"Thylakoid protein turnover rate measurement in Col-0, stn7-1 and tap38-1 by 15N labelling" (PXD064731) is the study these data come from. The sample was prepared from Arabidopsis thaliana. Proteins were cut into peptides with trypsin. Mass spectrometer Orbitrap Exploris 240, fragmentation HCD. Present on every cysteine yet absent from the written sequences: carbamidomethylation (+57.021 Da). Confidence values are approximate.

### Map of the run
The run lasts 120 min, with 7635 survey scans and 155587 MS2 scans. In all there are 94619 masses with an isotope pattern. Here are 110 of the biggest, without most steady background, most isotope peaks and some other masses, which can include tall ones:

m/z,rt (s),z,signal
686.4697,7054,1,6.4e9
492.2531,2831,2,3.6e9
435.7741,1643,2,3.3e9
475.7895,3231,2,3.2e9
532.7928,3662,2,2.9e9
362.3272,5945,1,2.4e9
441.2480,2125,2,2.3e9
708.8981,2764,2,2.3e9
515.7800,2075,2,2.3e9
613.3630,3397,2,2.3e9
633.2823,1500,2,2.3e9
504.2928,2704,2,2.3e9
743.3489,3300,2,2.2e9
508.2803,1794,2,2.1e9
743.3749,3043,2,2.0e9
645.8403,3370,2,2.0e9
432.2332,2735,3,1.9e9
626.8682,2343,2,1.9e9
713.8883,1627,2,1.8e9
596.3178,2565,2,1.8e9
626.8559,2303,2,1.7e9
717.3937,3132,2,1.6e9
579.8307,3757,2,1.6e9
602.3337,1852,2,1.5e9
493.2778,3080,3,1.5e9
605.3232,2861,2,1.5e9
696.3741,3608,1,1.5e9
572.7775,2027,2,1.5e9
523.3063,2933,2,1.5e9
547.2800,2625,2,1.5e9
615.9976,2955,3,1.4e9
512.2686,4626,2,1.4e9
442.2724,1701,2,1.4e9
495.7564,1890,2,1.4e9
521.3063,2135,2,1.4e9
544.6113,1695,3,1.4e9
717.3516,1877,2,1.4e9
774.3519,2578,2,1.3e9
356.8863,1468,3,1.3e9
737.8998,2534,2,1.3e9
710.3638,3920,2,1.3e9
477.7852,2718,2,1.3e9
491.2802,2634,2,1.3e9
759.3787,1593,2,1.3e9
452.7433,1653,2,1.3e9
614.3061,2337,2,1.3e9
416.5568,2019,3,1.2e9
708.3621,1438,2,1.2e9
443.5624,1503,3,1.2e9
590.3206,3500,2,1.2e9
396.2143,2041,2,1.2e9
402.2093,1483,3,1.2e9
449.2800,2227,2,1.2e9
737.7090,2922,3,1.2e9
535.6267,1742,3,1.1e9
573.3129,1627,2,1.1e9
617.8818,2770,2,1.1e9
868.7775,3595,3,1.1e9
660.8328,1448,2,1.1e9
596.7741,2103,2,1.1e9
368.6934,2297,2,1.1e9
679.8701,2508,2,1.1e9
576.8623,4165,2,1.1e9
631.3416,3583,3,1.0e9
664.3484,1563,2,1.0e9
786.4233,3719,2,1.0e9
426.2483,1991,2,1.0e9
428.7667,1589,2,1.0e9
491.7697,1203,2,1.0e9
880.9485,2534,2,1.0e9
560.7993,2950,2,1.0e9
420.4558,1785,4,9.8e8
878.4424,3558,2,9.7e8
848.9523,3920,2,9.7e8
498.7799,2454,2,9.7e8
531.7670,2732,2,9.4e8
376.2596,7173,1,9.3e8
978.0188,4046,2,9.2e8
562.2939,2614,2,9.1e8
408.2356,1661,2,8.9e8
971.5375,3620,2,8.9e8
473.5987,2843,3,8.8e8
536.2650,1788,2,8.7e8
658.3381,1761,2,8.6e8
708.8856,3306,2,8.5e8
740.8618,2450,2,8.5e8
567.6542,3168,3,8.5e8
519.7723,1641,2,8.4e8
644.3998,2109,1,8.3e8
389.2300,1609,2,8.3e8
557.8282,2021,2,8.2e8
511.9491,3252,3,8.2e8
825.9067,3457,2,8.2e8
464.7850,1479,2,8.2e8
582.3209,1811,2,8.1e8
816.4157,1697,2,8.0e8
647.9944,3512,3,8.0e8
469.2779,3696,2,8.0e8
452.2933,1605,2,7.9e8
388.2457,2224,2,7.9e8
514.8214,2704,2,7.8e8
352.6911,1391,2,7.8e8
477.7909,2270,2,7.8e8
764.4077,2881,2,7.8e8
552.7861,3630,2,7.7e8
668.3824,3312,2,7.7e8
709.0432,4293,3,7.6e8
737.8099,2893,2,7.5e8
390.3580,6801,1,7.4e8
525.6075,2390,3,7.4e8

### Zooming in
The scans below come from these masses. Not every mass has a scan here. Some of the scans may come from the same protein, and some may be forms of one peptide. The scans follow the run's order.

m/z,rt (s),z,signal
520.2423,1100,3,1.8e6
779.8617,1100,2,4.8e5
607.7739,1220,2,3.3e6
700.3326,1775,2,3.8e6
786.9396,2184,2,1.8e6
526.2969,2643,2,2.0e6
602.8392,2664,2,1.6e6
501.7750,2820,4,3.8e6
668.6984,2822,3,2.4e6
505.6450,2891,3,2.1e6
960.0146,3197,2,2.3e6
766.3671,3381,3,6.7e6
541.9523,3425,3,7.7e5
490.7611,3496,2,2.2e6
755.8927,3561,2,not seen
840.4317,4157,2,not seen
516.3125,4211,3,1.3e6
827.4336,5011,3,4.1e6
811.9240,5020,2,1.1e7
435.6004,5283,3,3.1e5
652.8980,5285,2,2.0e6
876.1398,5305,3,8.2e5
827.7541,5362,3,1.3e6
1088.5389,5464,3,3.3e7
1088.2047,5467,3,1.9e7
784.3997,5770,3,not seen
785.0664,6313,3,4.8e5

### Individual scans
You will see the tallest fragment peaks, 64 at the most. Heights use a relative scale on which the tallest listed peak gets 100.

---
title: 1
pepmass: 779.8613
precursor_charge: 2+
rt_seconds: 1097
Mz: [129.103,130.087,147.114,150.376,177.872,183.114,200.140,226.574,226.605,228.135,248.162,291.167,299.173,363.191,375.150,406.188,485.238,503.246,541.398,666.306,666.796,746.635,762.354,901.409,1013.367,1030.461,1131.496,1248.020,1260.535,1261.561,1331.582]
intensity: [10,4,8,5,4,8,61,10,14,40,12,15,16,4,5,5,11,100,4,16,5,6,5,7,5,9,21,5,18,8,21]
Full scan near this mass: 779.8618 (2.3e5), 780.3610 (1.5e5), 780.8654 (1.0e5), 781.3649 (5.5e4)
Call: NLAETESCYKDTK (confidence 0.99)
From: Photosynthetic NDH subunit of lumenal location 3, chloroplastic (PNSL3, Q9SGH4)
Fragment annotation:
y1-H2O	129.103
y1-NH3	130.087
y1	147.114
a2	200.140
b2	228.135
y2	248.162
b3	299.173
y3	363.191
y7	901.409
y8	1030.461
y9	1131.496
y10	1260.535
y11	1331.582

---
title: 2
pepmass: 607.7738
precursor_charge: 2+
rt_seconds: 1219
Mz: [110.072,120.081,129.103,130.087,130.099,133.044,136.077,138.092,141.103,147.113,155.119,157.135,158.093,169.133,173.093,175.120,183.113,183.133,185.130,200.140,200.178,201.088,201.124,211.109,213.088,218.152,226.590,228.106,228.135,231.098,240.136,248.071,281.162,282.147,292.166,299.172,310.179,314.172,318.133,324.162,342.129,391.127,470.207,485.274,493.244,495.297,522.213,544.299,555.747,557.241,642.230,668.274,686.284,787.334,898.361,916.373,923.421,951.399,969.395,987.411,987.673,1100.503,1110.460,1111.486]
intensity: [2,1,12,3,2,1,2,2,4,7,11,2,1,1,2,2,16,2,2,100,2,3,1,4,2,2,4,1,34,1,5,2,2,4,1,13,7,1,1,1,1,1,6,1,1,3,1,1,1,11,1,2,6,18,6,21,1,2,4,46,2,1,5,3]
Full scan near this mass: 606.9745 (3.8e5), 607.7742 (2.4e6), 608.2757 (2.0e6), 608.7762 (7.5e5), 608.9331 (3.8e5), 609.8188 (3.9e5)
Relative to scan 1, the neutral mass is about 344.17 Da lighter. The peaks in common include that scan's b2, b3 and y1. Moved by the same mass: scan 1's y7 to 557.241 (y4 here), y8 to 686.284 (y5 here), y9 to 787.334 (y6 here), y10 to 916.373 (y7 here), y11 to 987.411 (y8 here).
Call: NLAETESCYK (confidence 0.99)
From: Photosynthetic NDH subunit of lumenal location 3, chloroplastic (PNSL3, Q9SGH4)
Fragment annotation:
y1-H2O	129.103
y1-NH3	130.087
imm C(cam)	133.044
imm Y	136.077
y1	147.113
int LA-CO	157.135
int AE-CO	173.093
int LA	185.130
a2	200.140
int AE	201.088
b2-NH3	211.109
int ET-H2O	213.088
b2	228.135
int ET	231.098
int SC	248.071
b3-H2O	281.162
b3-NH3	282.147
y2-H2O	292.166
b3	299.172
y2	310.179
int LAE	314.172
int TES	318.133
y3	470.207
y4	557.241
y5-H2O	668.274
y5	686.284
y6	787.334
y7-H2O	898.361
y7	916.373
y8-H2O	969.395
y8	987.411
y9	1100.503

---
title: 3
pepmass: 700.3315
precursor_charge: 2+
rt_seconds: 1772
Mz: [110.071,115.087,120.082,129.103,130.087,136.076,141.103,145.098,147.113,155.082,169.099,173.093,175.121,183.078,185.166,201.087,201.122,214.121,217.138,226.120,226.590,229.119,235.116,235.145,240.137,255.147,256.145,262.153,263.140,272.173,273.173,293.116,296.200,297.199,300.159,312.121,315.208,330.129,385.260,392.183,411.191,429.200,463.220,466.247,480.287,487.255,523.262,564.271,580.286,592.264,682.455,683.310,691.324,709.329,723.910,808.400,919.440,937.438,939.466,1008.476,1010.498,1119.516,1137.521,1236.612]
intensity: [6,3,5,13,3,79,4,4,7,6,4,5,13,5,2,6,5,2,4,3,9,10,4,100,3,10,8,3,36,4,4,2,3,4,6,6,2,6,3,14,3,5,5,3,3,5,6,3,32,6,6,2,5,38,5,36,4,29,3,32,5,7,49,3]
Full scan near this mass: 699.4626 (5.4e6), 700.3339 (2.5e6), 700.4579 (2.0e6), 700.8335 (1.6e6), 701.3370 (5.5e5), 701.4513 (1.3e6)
Call: YVEAEVEGGGFSR (confidence 0.99)
From: Thylakoid lumenal 17.9 kDa protein, chloroplastic (At4g24930, Q9SW33)
Fragment annotation:
imm F	120.082
imm Y	136.076
int EA-CO	173.093
y1	175.121
int EA-H2O	183.078
int EA	201.087
int VE-CO	201.122
int VE	229.119
a2	235.145
y2	262.153
b2	263.140
int VEA	300.159
int EAE-H2O	312.121
int EAE	330.129
b3	392.183
int VEAE	429.200
b4	463.220
y4	466.247
y5	523.262
a5	564.271
y6	580.286
b5	592.264
b6	691.324
y7	709.329
y8	808.400
y9-H2O	919.440
y9	937.438
y10	1008.476
y11-H2O	1119.516
y11	1137.521

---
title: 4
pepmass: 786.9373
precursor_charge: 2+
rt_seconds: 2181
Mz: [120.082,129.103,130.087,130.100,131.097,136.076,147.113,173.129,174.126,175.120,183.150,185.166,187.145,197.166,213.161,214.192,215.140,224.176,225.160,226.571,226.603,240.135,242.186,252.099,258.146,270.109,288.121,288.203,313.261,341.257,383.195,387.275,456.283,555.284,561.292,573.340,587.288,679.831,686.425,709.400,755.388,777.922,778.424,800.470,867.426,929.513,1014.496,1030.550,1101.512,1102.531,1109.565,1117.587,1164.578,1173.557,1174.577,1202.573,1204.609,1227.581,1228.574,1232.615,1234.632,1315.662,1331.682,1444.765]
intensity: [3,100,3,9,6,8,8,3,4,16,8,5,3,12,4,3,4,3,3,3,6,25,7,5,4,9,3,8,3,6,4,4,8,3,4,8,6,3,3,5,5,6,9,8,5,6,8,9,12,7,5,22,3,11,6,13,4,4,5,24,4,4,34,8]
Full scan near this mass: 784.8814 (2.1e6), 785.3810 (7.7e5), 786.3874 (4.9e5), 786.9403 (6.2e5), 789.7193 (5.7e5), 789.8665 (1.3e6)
Call: KIVDSTENLGEVLR (confidence 0.99)
From: Transmembrane 9 superfamily member 9 (TMN9, Q9C5N2) (or a close relative)
Fragment annotation:
y1	175.120
a2	214.192
b2-H2O	224.176
b2-NH3	225.160
b2	242.186
y2	288.203
a3	313.261
b3	341.257
y3	387.275
b4	456.283
y5	573.340
y6	686.425
b7-H2O	755.388
precursor-H2O(2+)	777.922
precursor-NH3(2+)	778.424
y7	800.470
y8	929.513
y9	1030.550
y10	1117.587
y11	1232.615
y12	1331.682
y13	1444.765

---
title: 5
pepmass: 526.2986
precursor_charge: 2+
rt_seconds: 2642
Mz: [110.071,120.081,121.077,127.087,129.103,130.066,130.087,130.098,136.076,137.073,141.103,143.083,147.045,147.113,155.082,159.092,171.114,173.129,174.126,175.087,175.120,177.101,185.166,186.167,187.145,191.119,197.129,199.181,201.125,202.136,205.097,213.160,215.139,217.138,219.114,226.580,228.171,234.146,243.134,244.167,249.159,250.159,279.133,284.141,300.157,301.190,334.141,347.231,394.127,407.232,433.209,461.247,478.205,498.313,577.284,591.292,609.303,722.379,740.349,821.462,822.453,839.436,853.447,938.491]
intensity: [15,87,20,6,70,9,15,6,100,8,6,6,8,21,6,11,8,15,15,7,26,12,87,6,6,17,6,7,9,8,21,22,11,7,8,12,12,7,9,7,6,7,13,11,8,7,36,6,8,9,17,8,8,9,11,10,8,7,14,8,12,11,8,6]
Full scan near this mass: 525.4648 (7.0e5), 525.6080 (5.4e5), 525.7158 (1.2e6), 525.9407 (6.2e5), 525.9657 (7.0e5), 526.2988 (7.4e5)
Call: IVGFEVKPY (confidence 0.35); else GFKRDTISK (confidence 0.15)
From: Transmembrane 9 superfamily member 9 (TMN9, Q9C5N2) (or a close relative), if the peptide is right
Fragment annotation, taking the likeliest candidate:
imm F	120.081
imm Y	136.076
a2	185.166
a2 iso1	186.167
b2	213.160
y2	279.133
int GFE	334.141
y3	407.232
int VGFE	433.209
y8-NH3(2+)	461.247
y7	839.436
y8	938.491

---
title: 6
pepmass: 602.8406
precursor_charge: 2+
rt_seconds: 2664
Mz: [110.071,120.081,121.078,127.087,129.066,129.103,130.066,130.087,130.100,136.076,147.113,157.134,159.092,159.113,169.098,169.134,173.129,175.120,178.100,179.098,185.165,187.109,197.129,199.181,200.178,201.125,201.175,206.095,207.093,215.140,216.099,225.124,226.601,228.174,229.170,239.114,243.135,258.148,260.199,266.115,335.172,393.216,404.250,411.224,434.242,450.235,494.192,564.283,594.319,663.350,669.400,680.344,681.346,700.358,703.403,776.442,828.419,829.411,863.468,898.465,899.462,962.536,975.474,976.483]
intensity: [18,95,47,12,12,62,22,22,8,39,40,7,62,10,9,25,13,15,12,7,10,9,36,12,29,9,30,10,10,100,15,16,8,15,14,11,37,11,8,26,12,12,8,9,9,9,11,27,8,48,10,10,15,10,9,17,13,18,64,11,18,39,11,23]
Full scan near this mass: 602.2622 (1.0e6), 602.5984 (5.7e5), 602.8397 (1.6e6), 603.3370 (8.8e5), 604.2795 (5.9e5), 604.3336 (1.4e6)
Call: EIVSIVCGSLK (confidence 0.99)
From: Probable protein phosphatase 2C 62 (At4g33500, Q93V88)
Fragment annotation:
y1-H2O	129.103
y1-NH3	130.087
y1	147.113
a2	215.140
b2-H2O	225.124
b2	243.135
int GSL	258.148
y2	260.199
y4	404.250
b4-H2O	411.224
y5	564.283
precursor-NH3(2+)	594.319
y6	663.350
y7	776.442
y8	863.468
y9	962.536

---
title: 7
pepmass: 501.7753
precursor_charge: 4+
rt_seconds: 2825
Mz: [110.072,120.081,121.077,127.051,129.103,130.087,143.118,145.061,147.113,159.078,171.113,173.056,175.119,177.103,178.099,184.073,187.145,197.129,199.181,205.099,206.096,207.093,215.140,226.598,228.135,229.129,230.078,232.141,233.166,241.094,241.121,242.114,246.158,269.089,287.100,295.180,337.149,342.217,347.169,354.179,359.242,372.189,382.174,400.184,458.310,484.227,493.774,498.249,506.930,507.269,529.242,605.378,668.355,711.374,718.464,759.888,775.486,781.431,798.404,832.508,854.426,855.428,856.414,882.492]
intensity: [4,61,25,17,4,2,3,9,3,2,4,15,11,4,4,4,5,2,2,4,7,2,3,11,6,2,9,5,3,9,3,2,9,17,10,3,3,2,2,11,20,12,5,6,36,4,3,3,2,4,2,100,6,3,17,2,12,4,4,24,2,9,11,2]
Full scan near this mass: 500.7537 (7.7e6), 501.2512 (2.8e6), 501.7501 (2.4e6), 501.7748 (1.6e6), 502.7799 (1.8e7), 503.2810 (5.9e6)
Call: ASTIIPTMIGHTIAIHN[+0.9840]GR (confidence 0.90)
From: Small ribosomal subunit protein uS19c (rps19, P56808)
Fragment annotation:
imm H	110.072
b2	159.078
y1	175.119
y2	232.141
b3-H2O	242.114
y3	347.169
y4	484.227
y14(3+)	506.930
y14(3+) iso1	507.269
y6	668.355
y13(2+)	711.374
y14(2+)	759.888
y7	781.431
y8	882.492

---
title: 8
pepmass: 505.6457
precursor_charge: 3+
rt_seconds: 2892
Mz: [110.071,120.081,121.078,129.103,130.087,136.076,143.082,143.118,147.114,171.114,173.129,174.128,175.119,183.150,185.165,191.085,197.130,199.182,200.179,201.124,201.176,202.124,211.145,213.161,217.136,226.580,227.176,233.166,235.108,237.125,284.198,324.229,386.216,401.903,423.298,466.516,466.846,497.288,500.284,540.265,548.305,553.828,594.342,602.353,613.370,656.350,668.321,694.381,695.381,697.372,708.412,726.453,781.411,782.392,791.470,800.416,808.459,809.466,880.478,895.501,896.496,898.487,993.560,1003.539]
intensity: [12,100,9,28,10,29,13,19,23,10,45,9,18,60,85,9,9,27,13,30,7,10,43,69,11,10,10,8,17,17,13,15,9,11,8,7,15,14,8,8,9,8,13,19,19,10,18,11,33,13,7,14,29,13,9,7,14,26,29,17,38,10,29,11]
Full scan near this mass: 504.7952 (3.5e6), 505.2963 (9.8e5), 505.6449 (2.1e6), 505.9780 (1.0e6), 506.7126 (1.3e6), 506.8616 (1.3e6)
Call: VLVPIIVLQNHNR (confidence 0.99)
From: hypothetical protein (AT9943_LOCUS15764, A0A7G2EXT7)
Fragment annotation:
imm H	110.071
y1	175.119
a2	185.165
b2	213.161
int PII	324.229
y10(3+)	401.903
int LVPI	423.298
y8(2+)	497.288
y4	540.265
y9(2+)	553.828
y10(2+)	602.353
y5	668.321
y6	781.411
y7	880.478
y8	993.560

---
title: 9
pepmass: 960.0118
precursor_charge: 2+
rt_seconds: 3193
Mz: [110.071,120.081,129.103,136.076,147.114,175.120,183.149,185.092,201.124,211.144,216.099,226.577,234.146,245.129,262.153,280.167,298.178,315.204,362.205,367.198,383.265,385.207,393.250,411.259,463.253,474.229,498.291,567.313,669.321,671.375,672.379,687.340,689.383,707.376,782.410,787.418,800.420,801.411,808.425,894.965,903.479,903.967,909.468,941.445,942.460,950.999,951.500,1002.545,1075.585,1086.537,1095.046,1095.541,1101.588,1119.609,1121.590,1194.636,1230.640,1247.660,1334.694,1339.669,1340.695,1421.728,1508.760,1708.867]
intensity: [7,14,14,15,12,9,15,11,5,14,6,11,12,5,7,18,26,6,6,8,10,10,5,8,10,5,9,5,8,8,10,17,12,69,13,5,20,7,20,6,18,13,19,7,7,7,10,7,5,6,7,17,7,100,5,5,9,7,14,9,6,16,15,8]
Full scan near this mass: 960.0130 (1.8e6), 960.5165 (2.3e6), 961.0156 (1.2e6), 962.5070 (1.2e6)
Call: IPSLSSSQPLTTPFTQSK (confidence 0.99)
From: Thylakoid lumenal 17.9 kDa protein, chloroplastic (At4g24930, Q9SW33)
Fragment annotation:
imm F	120.081
y1-H2O	129.103
y1	147.114
a2	183.149
int PS	185.092
int SL	201.124
b2	211.144
int SQ	216.099
y2	234.146
int PF	245.129
b3-H2O	280.167
b3	298.178
y3	362.205
a4	383.265
int PSLS	385.207
b4-H2O	393.250
b4	411.259
y4	463.253
b5	498.291
b6-H2O	567.313
y6	707.376
b8-H2O	782.410
b8	800.420
y7	808.425
y17-NH3(2+)	894.965
y17(2+)	903.479
y8	909.468
precursor-H2O(2+)	950.999
precursor-NH3(2+)	951.500
y10-H2O	1101.588
y10	1119.609
b12-H2O	1194.636
y11-NH3	1230.640
y11	1247.660
y12	1334.694
y13	1421.728
y14	1508.760
y16	1708.867

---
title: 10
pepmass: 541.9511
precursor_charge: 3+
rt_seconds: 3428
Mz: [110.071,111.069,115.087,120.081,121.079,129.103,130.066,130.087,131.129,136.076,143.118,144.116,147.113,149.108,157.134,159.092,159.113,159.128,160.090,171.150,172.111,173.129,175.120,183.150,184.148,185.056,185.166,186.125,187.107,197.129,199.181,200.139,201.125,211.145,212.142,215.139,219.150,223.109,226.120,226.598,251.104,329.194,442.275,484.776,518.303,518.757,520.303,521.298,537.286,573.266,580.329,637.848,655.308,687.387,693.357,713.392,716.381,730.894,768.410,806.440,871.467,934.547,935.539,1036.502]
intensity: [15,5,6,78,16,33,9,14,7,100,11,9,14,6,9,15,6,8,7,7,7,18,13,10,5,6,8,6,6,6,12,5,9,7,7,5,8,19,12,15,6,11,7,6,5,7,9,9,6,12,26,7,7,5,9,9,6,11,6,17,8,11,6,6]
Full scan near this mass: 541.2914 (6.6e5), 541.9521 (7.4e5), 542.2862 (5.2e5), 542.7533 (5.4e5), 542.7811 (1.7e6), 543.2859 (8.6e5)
Call: YSVDPQKLEEFLR (confidence 0.99)
From: hypothetical protein (AT9943_LOCUS15764, A0A7G2EXT7)
Fragment annotation:
imm F	120.081
imm Y	136.076
y1	175.120
a2	223.109
b2	251.104
y9(2+)	580.329
y10(2+)	637.848
y11(2+)	687.387
y5	693.357
y12(2+)	730.894
y6	806.440
y7	934.547

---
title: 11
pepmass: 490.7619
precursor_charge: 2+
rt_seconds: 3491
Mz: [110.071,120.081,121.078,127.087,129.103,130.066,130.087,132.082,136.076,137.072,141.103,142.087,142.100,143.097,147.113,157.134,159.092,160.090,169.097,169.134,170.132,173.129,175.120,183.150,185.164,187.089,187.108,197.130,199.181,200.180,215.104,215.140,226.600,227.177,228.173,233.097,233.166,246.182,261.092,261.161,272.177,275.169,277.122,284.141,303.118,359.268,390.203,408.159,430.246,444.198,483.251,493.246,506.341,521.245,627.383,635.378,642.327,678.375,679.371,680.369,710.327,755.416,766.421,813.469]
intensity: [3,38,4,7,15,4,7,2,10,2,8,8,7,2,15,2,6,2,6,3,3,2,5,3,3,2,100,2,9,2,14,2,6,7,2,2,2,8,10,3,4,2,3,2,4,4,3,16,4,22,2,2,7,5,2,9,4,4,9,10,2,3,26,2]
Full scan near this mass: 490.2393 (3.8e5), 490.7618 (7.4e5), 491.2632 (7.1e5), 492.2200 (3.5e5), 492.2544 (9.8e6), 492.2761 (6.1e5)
Call: DVMEFLVK (confidence 0.99)
From: Thylakoid lumenal 17.9 kDa protein, chloroplastic (At4g24930, Q9SW33)
Fragment annotation:
imm F	120.081
y1-H2O	129.103
y1-NH3	130.087
y1	147.113
a2	187.108
b2	215.104
y2-H2O	228.173
int ME-CO	233.097
int FL-CO	233.166
y2	246.182
int ME	261.092
int FL	261.161
int EF	277.122
y3	359.268
int EFL	390.203
int MEF	408.159
y4	506.341
int MEFL	521.245
y5	635.378
y6	766.421

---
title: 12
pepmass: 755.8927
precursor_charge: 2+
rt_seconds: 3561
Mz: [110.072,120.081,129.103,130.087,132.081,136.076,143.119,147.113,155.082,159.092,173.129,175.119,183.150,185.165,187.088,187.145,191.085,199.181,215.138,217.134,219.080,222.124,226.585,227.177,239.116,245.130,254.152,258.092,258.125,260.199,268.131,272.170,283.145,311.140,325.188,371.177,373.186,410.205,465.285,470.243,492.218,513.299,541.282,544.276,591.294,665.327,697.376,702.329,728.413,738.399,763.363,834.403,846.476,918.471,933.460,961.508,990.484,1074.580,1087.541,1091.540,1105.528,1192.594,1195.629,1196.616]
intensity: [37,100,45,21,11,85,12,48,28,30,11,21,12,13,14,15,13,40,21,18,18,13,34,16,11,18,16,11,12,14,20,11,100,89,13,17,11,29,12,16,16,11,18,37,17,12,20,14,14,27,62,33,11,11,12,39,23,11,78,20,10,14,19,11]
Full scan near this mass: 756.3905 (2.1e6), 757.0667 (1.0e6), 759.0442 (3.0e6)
Call: FYLPGVAPQDFEK (confidence 0.99)
From: Transmembrane 9 superfamily member 9 (TMN9, Q9C5N2) (or a close relative)
Fragment annotation:
imm F	120.081
y1-H2O	129.103
y1-NH3	130.087
imm Y	136.076
y1	147.113
int PG	155.082
int PGV	254.152
a2	283.145
b2	311.140
int PGVA	325.188
y10(2+)	544.276
y6	763.363
y7	834.403
y8	933.460
y9	990.484
y10	1087.541

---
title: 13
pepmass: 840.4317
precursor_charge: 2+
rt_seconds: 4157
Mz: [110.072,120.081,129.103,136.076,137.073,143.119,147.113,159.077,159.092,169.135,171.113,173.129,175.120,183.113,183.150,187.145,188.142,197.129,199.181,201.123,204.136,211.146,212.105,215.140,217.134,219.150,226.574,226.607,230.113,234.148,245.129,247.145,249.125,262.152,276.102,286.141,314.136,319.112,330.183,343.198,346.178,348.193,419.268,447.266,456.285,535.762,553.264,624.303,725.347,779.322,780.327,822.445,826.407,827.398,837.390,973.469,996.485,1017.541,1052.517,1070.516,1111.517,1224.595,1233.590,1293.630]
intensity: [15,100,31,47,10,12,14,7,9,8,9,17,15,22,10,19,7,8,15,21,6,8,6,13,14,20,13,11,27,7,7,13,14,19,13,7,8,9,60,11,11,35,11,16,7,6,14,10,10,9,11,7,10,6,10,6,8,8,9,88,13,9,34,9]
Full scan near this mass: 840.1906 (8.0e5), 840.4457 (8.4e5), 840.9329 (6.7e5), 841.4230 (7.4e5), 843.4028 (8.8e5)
Call: VTFVYPFTTAFGDSK (confidence 0.90)
From: Thylakoid lumenal 17.9 kDa protein, chloroplastic (At4g24930, Q9SW33)
Fragment annotation:
imm F	120.081
y1-H2O	129.103
imm Y	136.076
y1	147.113
a2	173.129
b2-H2O	183.113
b2	201.123
int PF-CO	217.134
int FV-CO	219.150
y2	234.148
int PF	245.129
int FV	247.145
int TF	249.125
b3-H2O	330.183
int PFT	346.178
b3	348.193
a4	419.268
b4	447.266
y10(2+)	535.762
y5	553.264
y6	624.303
y7	725.347
y8	826.407
y9	973.469
y10-H2O	1052.517
y10	1070.516
y11	1233.590

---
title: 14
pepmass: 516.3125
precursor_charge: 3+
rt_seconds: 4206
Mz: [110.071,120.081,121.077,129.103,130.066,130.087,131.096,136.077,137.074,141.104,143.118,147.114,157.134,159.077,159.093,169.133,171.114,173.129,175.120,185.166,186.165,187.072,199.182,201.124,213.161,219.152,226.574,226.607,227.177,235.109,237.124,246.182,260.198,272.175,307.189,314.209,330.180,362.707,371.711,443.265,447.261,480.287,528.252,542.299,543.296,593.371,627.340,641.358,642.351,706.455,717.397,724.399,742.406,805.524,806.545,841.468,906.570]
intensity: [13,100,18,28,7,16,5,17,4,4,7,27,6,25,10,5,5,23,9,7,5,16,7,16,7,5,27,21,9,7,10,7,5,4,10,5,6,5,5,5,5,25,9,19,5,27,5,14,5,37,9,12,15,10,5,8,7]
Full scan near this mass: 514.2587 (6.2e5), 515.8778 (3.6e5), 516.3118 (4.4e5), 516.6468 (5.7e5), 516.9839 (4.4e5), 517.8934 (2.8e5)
Call: GGKLDAVTVIISFVK (confidence 0.99)
From: Probable protein phosphatase 2C 62 (At4g33500, Q93V88)
Fragment annotation:
imm F	120.081
y1-H2O	129.103
y1-NH3	130.087
int AV-CO	143.118
y1	147.114
int DA-CO	159.077
int AV	171.114
int VT-CO	173.129
int VI-CO	185.166
int DA	187.072
int II-CO	199.182
int VT	201.124
int VI	213.161
int II	227.177
int SF	235.109
y2	246.182
int TVI	314.209
b8-H2O(2+)	362.707
b8(2+)	371.711
int ISFV	447.261
y4	480.287
b6	542.299
y5	593.371
b7	641.358
y6	706.455
b8-H2O	724.399
b8	742.406
y7	805.524
b9	841.468
y8	906.570

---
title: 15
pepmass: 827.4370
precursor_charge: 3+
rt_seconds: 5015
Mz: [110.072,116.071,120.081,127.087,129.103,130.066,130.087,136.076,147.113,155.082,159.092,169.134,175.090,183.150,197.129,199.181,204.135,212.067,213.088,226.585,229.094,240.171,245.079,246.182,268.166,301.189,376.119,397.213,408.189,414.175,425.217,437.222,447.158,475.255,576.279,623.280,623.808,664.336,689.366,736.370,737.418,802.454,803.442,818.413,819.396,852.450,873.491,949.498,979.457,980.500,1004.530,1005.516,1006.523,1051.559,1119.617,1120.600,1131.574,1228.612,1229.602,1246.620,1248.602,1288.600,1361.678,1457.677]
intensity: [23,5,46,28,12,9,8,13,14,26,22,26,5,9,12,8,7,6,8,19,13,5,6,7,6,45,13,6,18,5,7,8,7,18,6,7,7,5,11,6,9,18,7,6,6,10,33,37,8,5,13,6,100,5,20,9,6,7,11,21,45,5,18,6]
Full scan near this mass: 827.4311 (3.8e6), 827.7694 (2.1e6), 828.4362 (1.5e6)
Call: KNAFDLLAMEDLIGPDTLNYVK (confidence 0.99)
From: Photosynthetic NDH subunit of lumenal location 3, chloroplastic (PNSL3, Q9SGH4)
Fragment annotation:
imm F	120.081
int GP-CO	127.087
y1-H2O	129.103
y1-NH3	130.087
imm Y	136.076
y1	147.113
int GP	155.082
int PD	213.088
int ED	245.079
y2	246.182
int IGP	268.166
int MED	376.119
int AMED	447.158
y8(2+)	475.255
b5	576.279
b6	689.366
y6	737.418
b7	802.454
y7	852.450
b8	873.491
y8	949.498
b9	1004.530
y9	1006.523
y10	1119.617
b11	1248.602
b12	1361.678

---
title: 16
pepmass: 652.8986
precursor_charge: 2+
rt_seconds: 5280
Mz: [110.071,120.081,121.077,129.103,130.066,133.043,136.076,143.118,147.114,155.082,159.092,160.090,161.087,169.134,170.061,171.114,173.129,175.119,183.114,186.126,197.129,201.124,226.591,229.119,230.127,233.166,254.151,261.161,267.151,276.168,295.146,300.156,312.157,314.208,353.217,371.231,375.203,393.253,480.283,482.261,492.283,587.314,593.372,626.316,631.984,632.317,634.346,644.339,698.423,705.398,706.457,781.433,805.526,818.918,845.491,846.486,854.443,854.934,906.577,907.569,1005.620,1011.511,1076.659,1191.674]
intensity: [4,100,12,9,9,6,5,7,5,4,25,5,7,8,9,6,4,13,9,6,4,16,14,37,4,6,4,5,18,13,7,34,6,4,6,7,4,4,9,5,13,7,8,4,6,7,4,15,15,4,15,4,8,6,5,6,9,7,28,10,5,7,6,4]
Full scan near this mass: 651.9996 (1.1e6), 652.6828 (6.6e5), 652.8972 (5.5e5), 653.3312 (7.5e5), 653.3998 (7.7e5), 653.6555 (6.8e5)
Compared with scan 14, this peptide measures about 242.13 Da lighter. The peaks in common include that scan's y1, y4, y5, y6, y7 and y8.
Call: LDAVTVIISFVK (confidence 0.99)
From: Probable protein phosphatase 2C 62 (At4g33500, Q93V88)
Fragment annotation:
imm F	120.081
y1-H2O	129.103
int AV-CO	143.118
y1	147.114
int AV	171.114
a2	201.124
b2	229.119
b3	300.156
int TVI	314.208
int AVTV	371.231
y3	393.253
y4	480.283
b5-H2O	482.261
y5	593.372
y6	706.457
y7	805.526
y8	906.577
y9	1005.620
y10	1076.659

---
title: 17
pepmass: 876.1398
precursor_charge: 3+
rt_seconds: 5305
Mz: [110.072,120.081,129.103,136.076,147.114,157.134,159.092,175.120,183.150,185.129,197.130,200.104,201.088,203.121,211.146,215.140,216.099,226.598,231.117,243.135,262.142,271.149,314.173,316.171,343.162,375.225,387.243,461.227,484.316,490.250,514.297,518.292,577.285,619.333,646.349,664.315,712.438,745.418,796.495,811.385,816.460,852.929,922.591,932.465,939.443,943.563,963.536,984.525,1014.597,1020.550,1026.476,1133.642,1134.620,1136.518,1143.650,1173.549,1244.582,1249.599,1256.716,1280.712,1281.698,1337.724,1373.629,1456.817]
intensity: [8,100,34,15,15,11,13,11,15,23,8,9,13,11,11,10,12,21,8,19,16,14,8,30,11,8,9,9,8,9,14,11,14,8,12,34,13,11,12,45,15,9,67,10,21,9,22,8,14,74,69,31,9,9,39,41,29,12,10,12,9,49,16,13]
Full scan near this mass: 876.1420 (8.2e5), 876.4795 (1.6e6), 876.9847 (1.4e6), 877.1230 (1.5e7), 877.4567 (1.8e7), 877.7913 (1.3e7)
Call: IDDEYRVNMILDNLPLVVPIER (confidence 0.90)
From: Transmembrane 9 superfamily member 9 (TMN9, Q9C5N2) (or a close relative)
Fragment annotation:
imm Y	136.076
y1	175.120
y4	514.297
y6	712.438
b14(2+)	852.929
y8	922.591
y19-NH3(2+)	1133.642
b9	1136.518
b10	1249.599
Likely interfering peptide: LKLELAQFAELEAFSQFSSDLDK [z=3] - y1 147.114, y2 262.142, y3 375.225, b4 484.316, y5 577.285, b7 796.495, y7 811.385, y8 939.443, b8 943.563, y9 1026.476, b10 1143.650, y10 1173.549, y11 1244.582, y12 1373.629, b13 1456.817

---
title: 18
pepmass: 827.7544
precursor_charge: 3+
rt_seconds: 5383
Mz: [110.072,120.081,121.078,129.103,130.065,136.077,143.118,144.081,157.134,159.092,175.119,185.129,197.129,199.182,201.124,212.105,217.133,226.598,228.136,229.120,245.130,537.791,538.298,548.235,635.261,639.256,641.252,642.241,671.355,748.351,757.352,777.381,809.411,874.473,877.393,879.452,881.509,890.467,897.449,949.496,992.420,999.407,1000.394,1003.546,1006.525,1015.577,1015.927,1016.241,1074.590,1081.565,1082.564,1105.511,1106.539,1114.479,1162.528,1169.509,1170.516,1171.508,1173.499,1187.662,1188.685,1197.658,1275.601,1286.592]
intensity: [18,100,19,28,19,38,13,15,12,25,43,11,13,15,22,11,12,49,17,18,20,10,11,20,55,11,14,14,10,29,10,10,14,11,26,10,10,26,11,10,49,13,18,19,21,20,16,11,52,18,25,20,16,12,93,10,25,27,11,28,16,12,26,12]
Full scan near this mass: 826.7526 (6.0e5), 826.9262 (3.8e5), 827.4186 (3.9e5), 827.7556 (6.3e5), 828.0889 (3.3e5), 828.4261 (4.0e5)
Call: none found

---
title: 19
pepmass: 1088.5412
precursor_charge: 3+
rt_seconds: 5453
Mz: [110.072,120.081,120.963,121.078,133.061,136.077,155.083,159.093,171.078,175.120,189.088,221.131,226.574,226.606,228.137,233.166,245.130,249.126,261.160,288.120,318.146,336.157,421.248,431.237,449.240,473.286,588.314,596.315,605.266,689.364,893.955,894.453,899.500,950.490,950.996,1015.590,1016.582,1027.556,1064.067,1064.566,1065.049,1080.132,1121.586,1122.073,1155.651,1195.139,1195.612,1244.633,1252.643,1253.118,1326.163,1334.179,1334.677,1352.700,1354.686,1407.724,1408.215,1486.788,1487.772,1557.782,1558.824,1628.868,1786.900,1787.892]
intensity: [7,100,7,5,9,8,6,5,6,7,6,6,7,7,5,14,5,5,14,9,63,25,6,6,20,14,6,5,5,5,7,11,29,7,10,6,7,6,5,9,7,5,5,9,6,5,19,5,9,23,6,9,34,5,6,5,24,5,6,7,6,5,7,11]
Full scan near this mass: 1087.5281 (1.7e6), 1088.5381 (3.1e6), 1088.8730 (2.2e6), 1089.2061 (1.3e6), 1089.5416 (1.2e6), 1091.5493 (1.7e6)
Call: STFLFYDFDN[+0.9840]LISAAASEDKQPLTDLANR (confidence 0.65); else STFLFYDFDNLISAAASEDKQPLTDLANR isolated at M+1 (confidence 0.20)
From: Photosynthetic NDH subunit of lumenal location 3, chloroplastic (PNSL3, Q9SGH4)
Fragment annotation, taking the likeliest candidate:
imm F	120.081
imm Y	136.077
b2-H2O	171.078
y1	175.120
b2	189.088
int TF-CO	221.131
int FL-CO	233.166
int TF	249.126
int FL	261.160
int ASE	288.120
b3-H2O	318.146
b3	336.157
a4	421.248
b4-H2O	431.237
b4	449.240
y4	473.286
y5	588.314
b5	596.315
y6	689.364
y17(2+)	893.955
y17(2+) iso1	894.453
y8	899.500
y18(2+)	950.490
y18(2+) iso1	950.996
y9	1027.556
y20(2+)	1064.566
y21(2+)	1122.073
y10	1155.651
y22(2+)	1195.612
y23(2+)	1253.118
y14	1557.782
y17	1786.900
y17 iso1	1787.892

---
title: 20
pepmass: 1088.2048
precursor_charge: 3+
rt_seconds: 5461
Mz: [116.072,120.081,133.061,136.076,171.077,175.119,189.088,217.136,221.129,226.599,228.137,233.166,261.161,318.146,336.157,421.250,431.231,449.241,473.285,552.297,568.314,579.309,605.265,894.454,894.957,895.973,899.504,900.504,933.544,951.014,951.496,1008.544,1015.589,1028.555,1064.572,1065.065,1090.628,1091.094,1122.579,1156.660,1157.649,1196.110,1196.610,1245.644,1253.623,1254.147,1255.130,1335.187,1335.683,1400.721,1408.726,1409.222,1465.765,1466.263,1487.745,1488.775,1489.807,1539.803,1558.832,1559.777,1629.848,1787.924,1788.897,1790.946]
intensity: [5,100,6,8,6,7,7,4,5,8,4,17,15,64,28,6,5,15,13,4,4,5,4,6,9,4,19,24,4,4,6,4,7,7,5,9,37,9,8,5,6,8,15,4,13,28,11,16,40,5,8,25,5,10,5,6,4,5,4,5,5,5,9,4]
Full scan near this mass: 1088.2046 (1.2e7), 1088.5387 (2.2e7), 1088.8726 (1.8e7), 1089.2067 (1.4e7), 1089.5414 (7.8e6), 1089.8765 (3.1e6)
Call: STFLFYDFDNLISAAASEDKQPLTDLANR (confidence 0.90)
From: Photosynthetic NDH subunit of lumenal location 3, chloroplastic (PNSL3, Q9SGH4)
Fragment annotation:
imm F	120.081
imm Y	136.076
b2-H2O	171.077
y1	175.119
b2	189.088
b3-H2O	318.146
b3	336.157
a4	421.250
b4-H2O	431.231
b4	449.241
y4	473.285
y8	899.504
b27(2+)	1487.745

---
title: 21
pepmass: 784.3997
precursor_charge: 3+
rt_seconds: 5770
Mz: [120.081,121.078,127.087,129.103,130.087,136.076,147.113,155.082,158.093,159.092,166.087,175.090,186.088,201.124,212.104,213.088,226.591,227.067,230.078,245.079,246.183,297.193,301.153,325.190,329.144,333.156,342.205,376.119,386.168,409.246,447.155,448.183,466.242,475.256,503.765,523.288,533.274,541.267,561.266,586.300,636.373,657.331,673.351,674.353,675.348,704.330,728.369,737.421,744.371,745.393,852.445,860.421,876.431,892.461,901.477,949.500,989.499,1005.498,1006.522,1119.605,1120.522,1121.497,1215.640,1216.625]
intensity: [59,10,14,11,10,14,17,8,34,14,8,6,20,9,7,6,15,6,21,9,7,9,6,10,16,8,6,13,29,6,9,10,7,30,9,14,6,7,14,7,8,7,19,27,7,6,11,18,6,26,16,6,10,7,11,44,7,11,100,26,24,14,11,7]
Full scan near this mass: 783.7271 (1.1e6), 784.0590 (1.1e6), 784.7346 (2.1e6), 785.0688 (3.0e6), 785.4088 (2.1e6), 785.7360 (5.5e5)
Call: none found

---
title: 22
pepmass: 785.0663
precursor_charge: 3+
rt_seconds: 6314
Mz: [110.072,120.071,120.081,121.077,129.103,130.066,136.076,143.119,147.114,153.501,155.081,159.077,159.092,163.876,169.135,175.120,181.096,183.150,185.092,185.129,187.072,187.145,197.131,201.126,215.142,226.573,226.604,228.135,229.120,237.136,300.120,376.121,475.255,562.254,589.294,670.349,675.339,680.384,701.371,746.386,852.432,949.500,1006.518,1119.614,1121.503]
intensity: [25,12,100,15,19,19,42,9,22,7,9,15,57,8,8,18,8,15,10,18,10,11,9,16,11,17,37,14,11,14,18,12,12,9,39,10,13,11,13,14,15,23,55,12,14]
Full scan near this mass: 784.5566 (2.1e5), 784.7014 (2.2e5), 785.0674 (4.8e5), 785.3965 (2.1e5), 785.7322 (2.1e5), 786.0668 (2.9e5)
Compared with scan 15, the neutral mass is about 127.11 Da lighter. Recurring here: scan 15's y1, y7, y8, y8(2+), y9 and y10. Moved by the same mass: scan 15's b6 to 562.254 (b5 here), b7 to 675.339 (b6 here), b8 to 746.386 (b7 here), b11 to 1121.503 (b10 here).
Call: N[+0.9840]AFDLLAMEDLIGPDTLNYVK (confidence 0.95)
From: Photosynthetic NDH subunit of lumenal location 3, chloroplastic (PNSL3, Q9SGH4)
Fragment annotation:
imm F	120.081
y1-H2O	129.103
imm Y	136.076
y1	147.114
int GP	155.081
a2	159.077
int LA	185.129
b2	187.072
int TL-CO	187.145
int TL-H2O	197.131
int DL-CO	201.126
int TL	215.142
int LN	228.135
int DL	229.120
int MED	376.121
y8(2+)	475.255
b5	562.254
b6	675.339
b7	746.386
y7	852.432
y8	949.500
y9	1006.518
y10	1119.614
b10	1121.503

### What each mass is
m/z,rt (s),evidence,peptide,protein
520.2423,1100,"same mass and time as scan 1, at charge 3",NLAETESCYKDTK,PNSL3
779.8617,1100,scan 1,NLAETESCYKDTK,PNSL3
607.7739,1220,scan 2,NLAETESCYK,PNSL3
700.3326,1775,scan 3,YVEAEVEGGGFSR,At4g24930
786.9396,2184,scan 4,KIVDSTENLGEVLR,TMN9 (or a close relative)
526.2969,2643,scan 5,IVGFEVKPY (only a guess),"TMN9 (or a close relative), if the peptide is right"
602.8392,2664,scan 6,EIVSIVCGSLK,At4g33500
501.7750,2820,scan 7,ASTIIPTMIGHTIAIHN[+0.9840]GR,rps19
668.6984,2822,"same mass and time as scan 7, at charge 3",ASTIIPTMIGHTIAIHN[+0.9840]GR,rps19
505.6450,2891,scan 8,VLVPIIVLQNHNR,hypothetical protein (A0A7G2EXT7)
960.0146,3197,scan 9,IPSLSSSQPLTTPFTQSK,At4g24930
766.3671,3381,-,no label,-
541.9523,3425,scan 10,YSVDPQKLEEFLR,hypothetical protein (A0A7G2EXT7)
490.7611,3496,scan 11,DVMEFLVK,At4g24930
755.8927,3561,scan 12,FYLPGVAPQDFEK,TMN9 (or a close relative)
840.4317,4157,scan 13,VTFVYPFTTAFGDSK,At4g24930
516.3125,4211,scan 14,GGKLDAVTVIISFVK,At4g33500
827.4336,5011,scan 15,KNAFDLLAMEDLIGPDTLNYVK,PNSL3
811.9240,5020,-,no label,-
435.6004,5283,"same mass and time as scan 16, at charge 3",LDAVTVIISFVK,At4g33500
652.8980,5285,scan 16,LDAVTVIISFVK,At4g33500
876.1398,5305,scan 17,IDDEYRVNMILDNLPLVVPIER,TMN9 (or a close relative)
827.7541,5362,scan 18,no label,-
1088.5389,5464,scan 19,STFLFYDFDN[+0.9840]LISAAASEDKQPLTDLANR (uncertain),PNSL3
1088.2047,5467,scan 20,STFLFYDFDNLISAAASEDKQPLTDLANR,PNSL3
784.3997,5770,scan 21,no label,-
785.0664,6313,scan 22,N[+0.9840]AFDLLAMEDLIGPDTLNYVK,PNSL3

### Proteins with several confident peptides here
- Scans 1, 2, 15, 19, 20 and 22: 5 peptides of Photosynthetic NDH subunit of lumenal location 3, chloroplastic (PNSL3, Q9SGH4). These scans cover residues 125-146, 153-181 and 197-209 of its 220 residues.
- Scans 3, 9, 11 and 13: 4 peptides of Thylakoid lumenal 17.9 kDa protein, chloroplastic (At4g24930, Q9SW33). These scans cover residues 64-81, 154-174 and 187-201 of its 225 residues.
- Scans 4, 12 and 17: 3 peptides of Transmembrane 9 superfamily member 9 (TMN9, Q9C5N2). These scans cover residues 28-40, 72-85 and 124-145 of its 644 residues. Each could also come from a close relative. Scan 5 may belong here too.
- Scans 6, 14 and 16: 3 peptides of Probable protein phosphatase 2C 62 (At4g33500, Q93V88). These scans cover residues 653-663 and 706-720 of its 724 residues.
- Scans 8 and 10: 2 peptides of hypothetical protein (AT9943_LOCUS15764, A0A7G2EXT7). These scans cover residues 96-108 and 350-362 of its 1109 residues.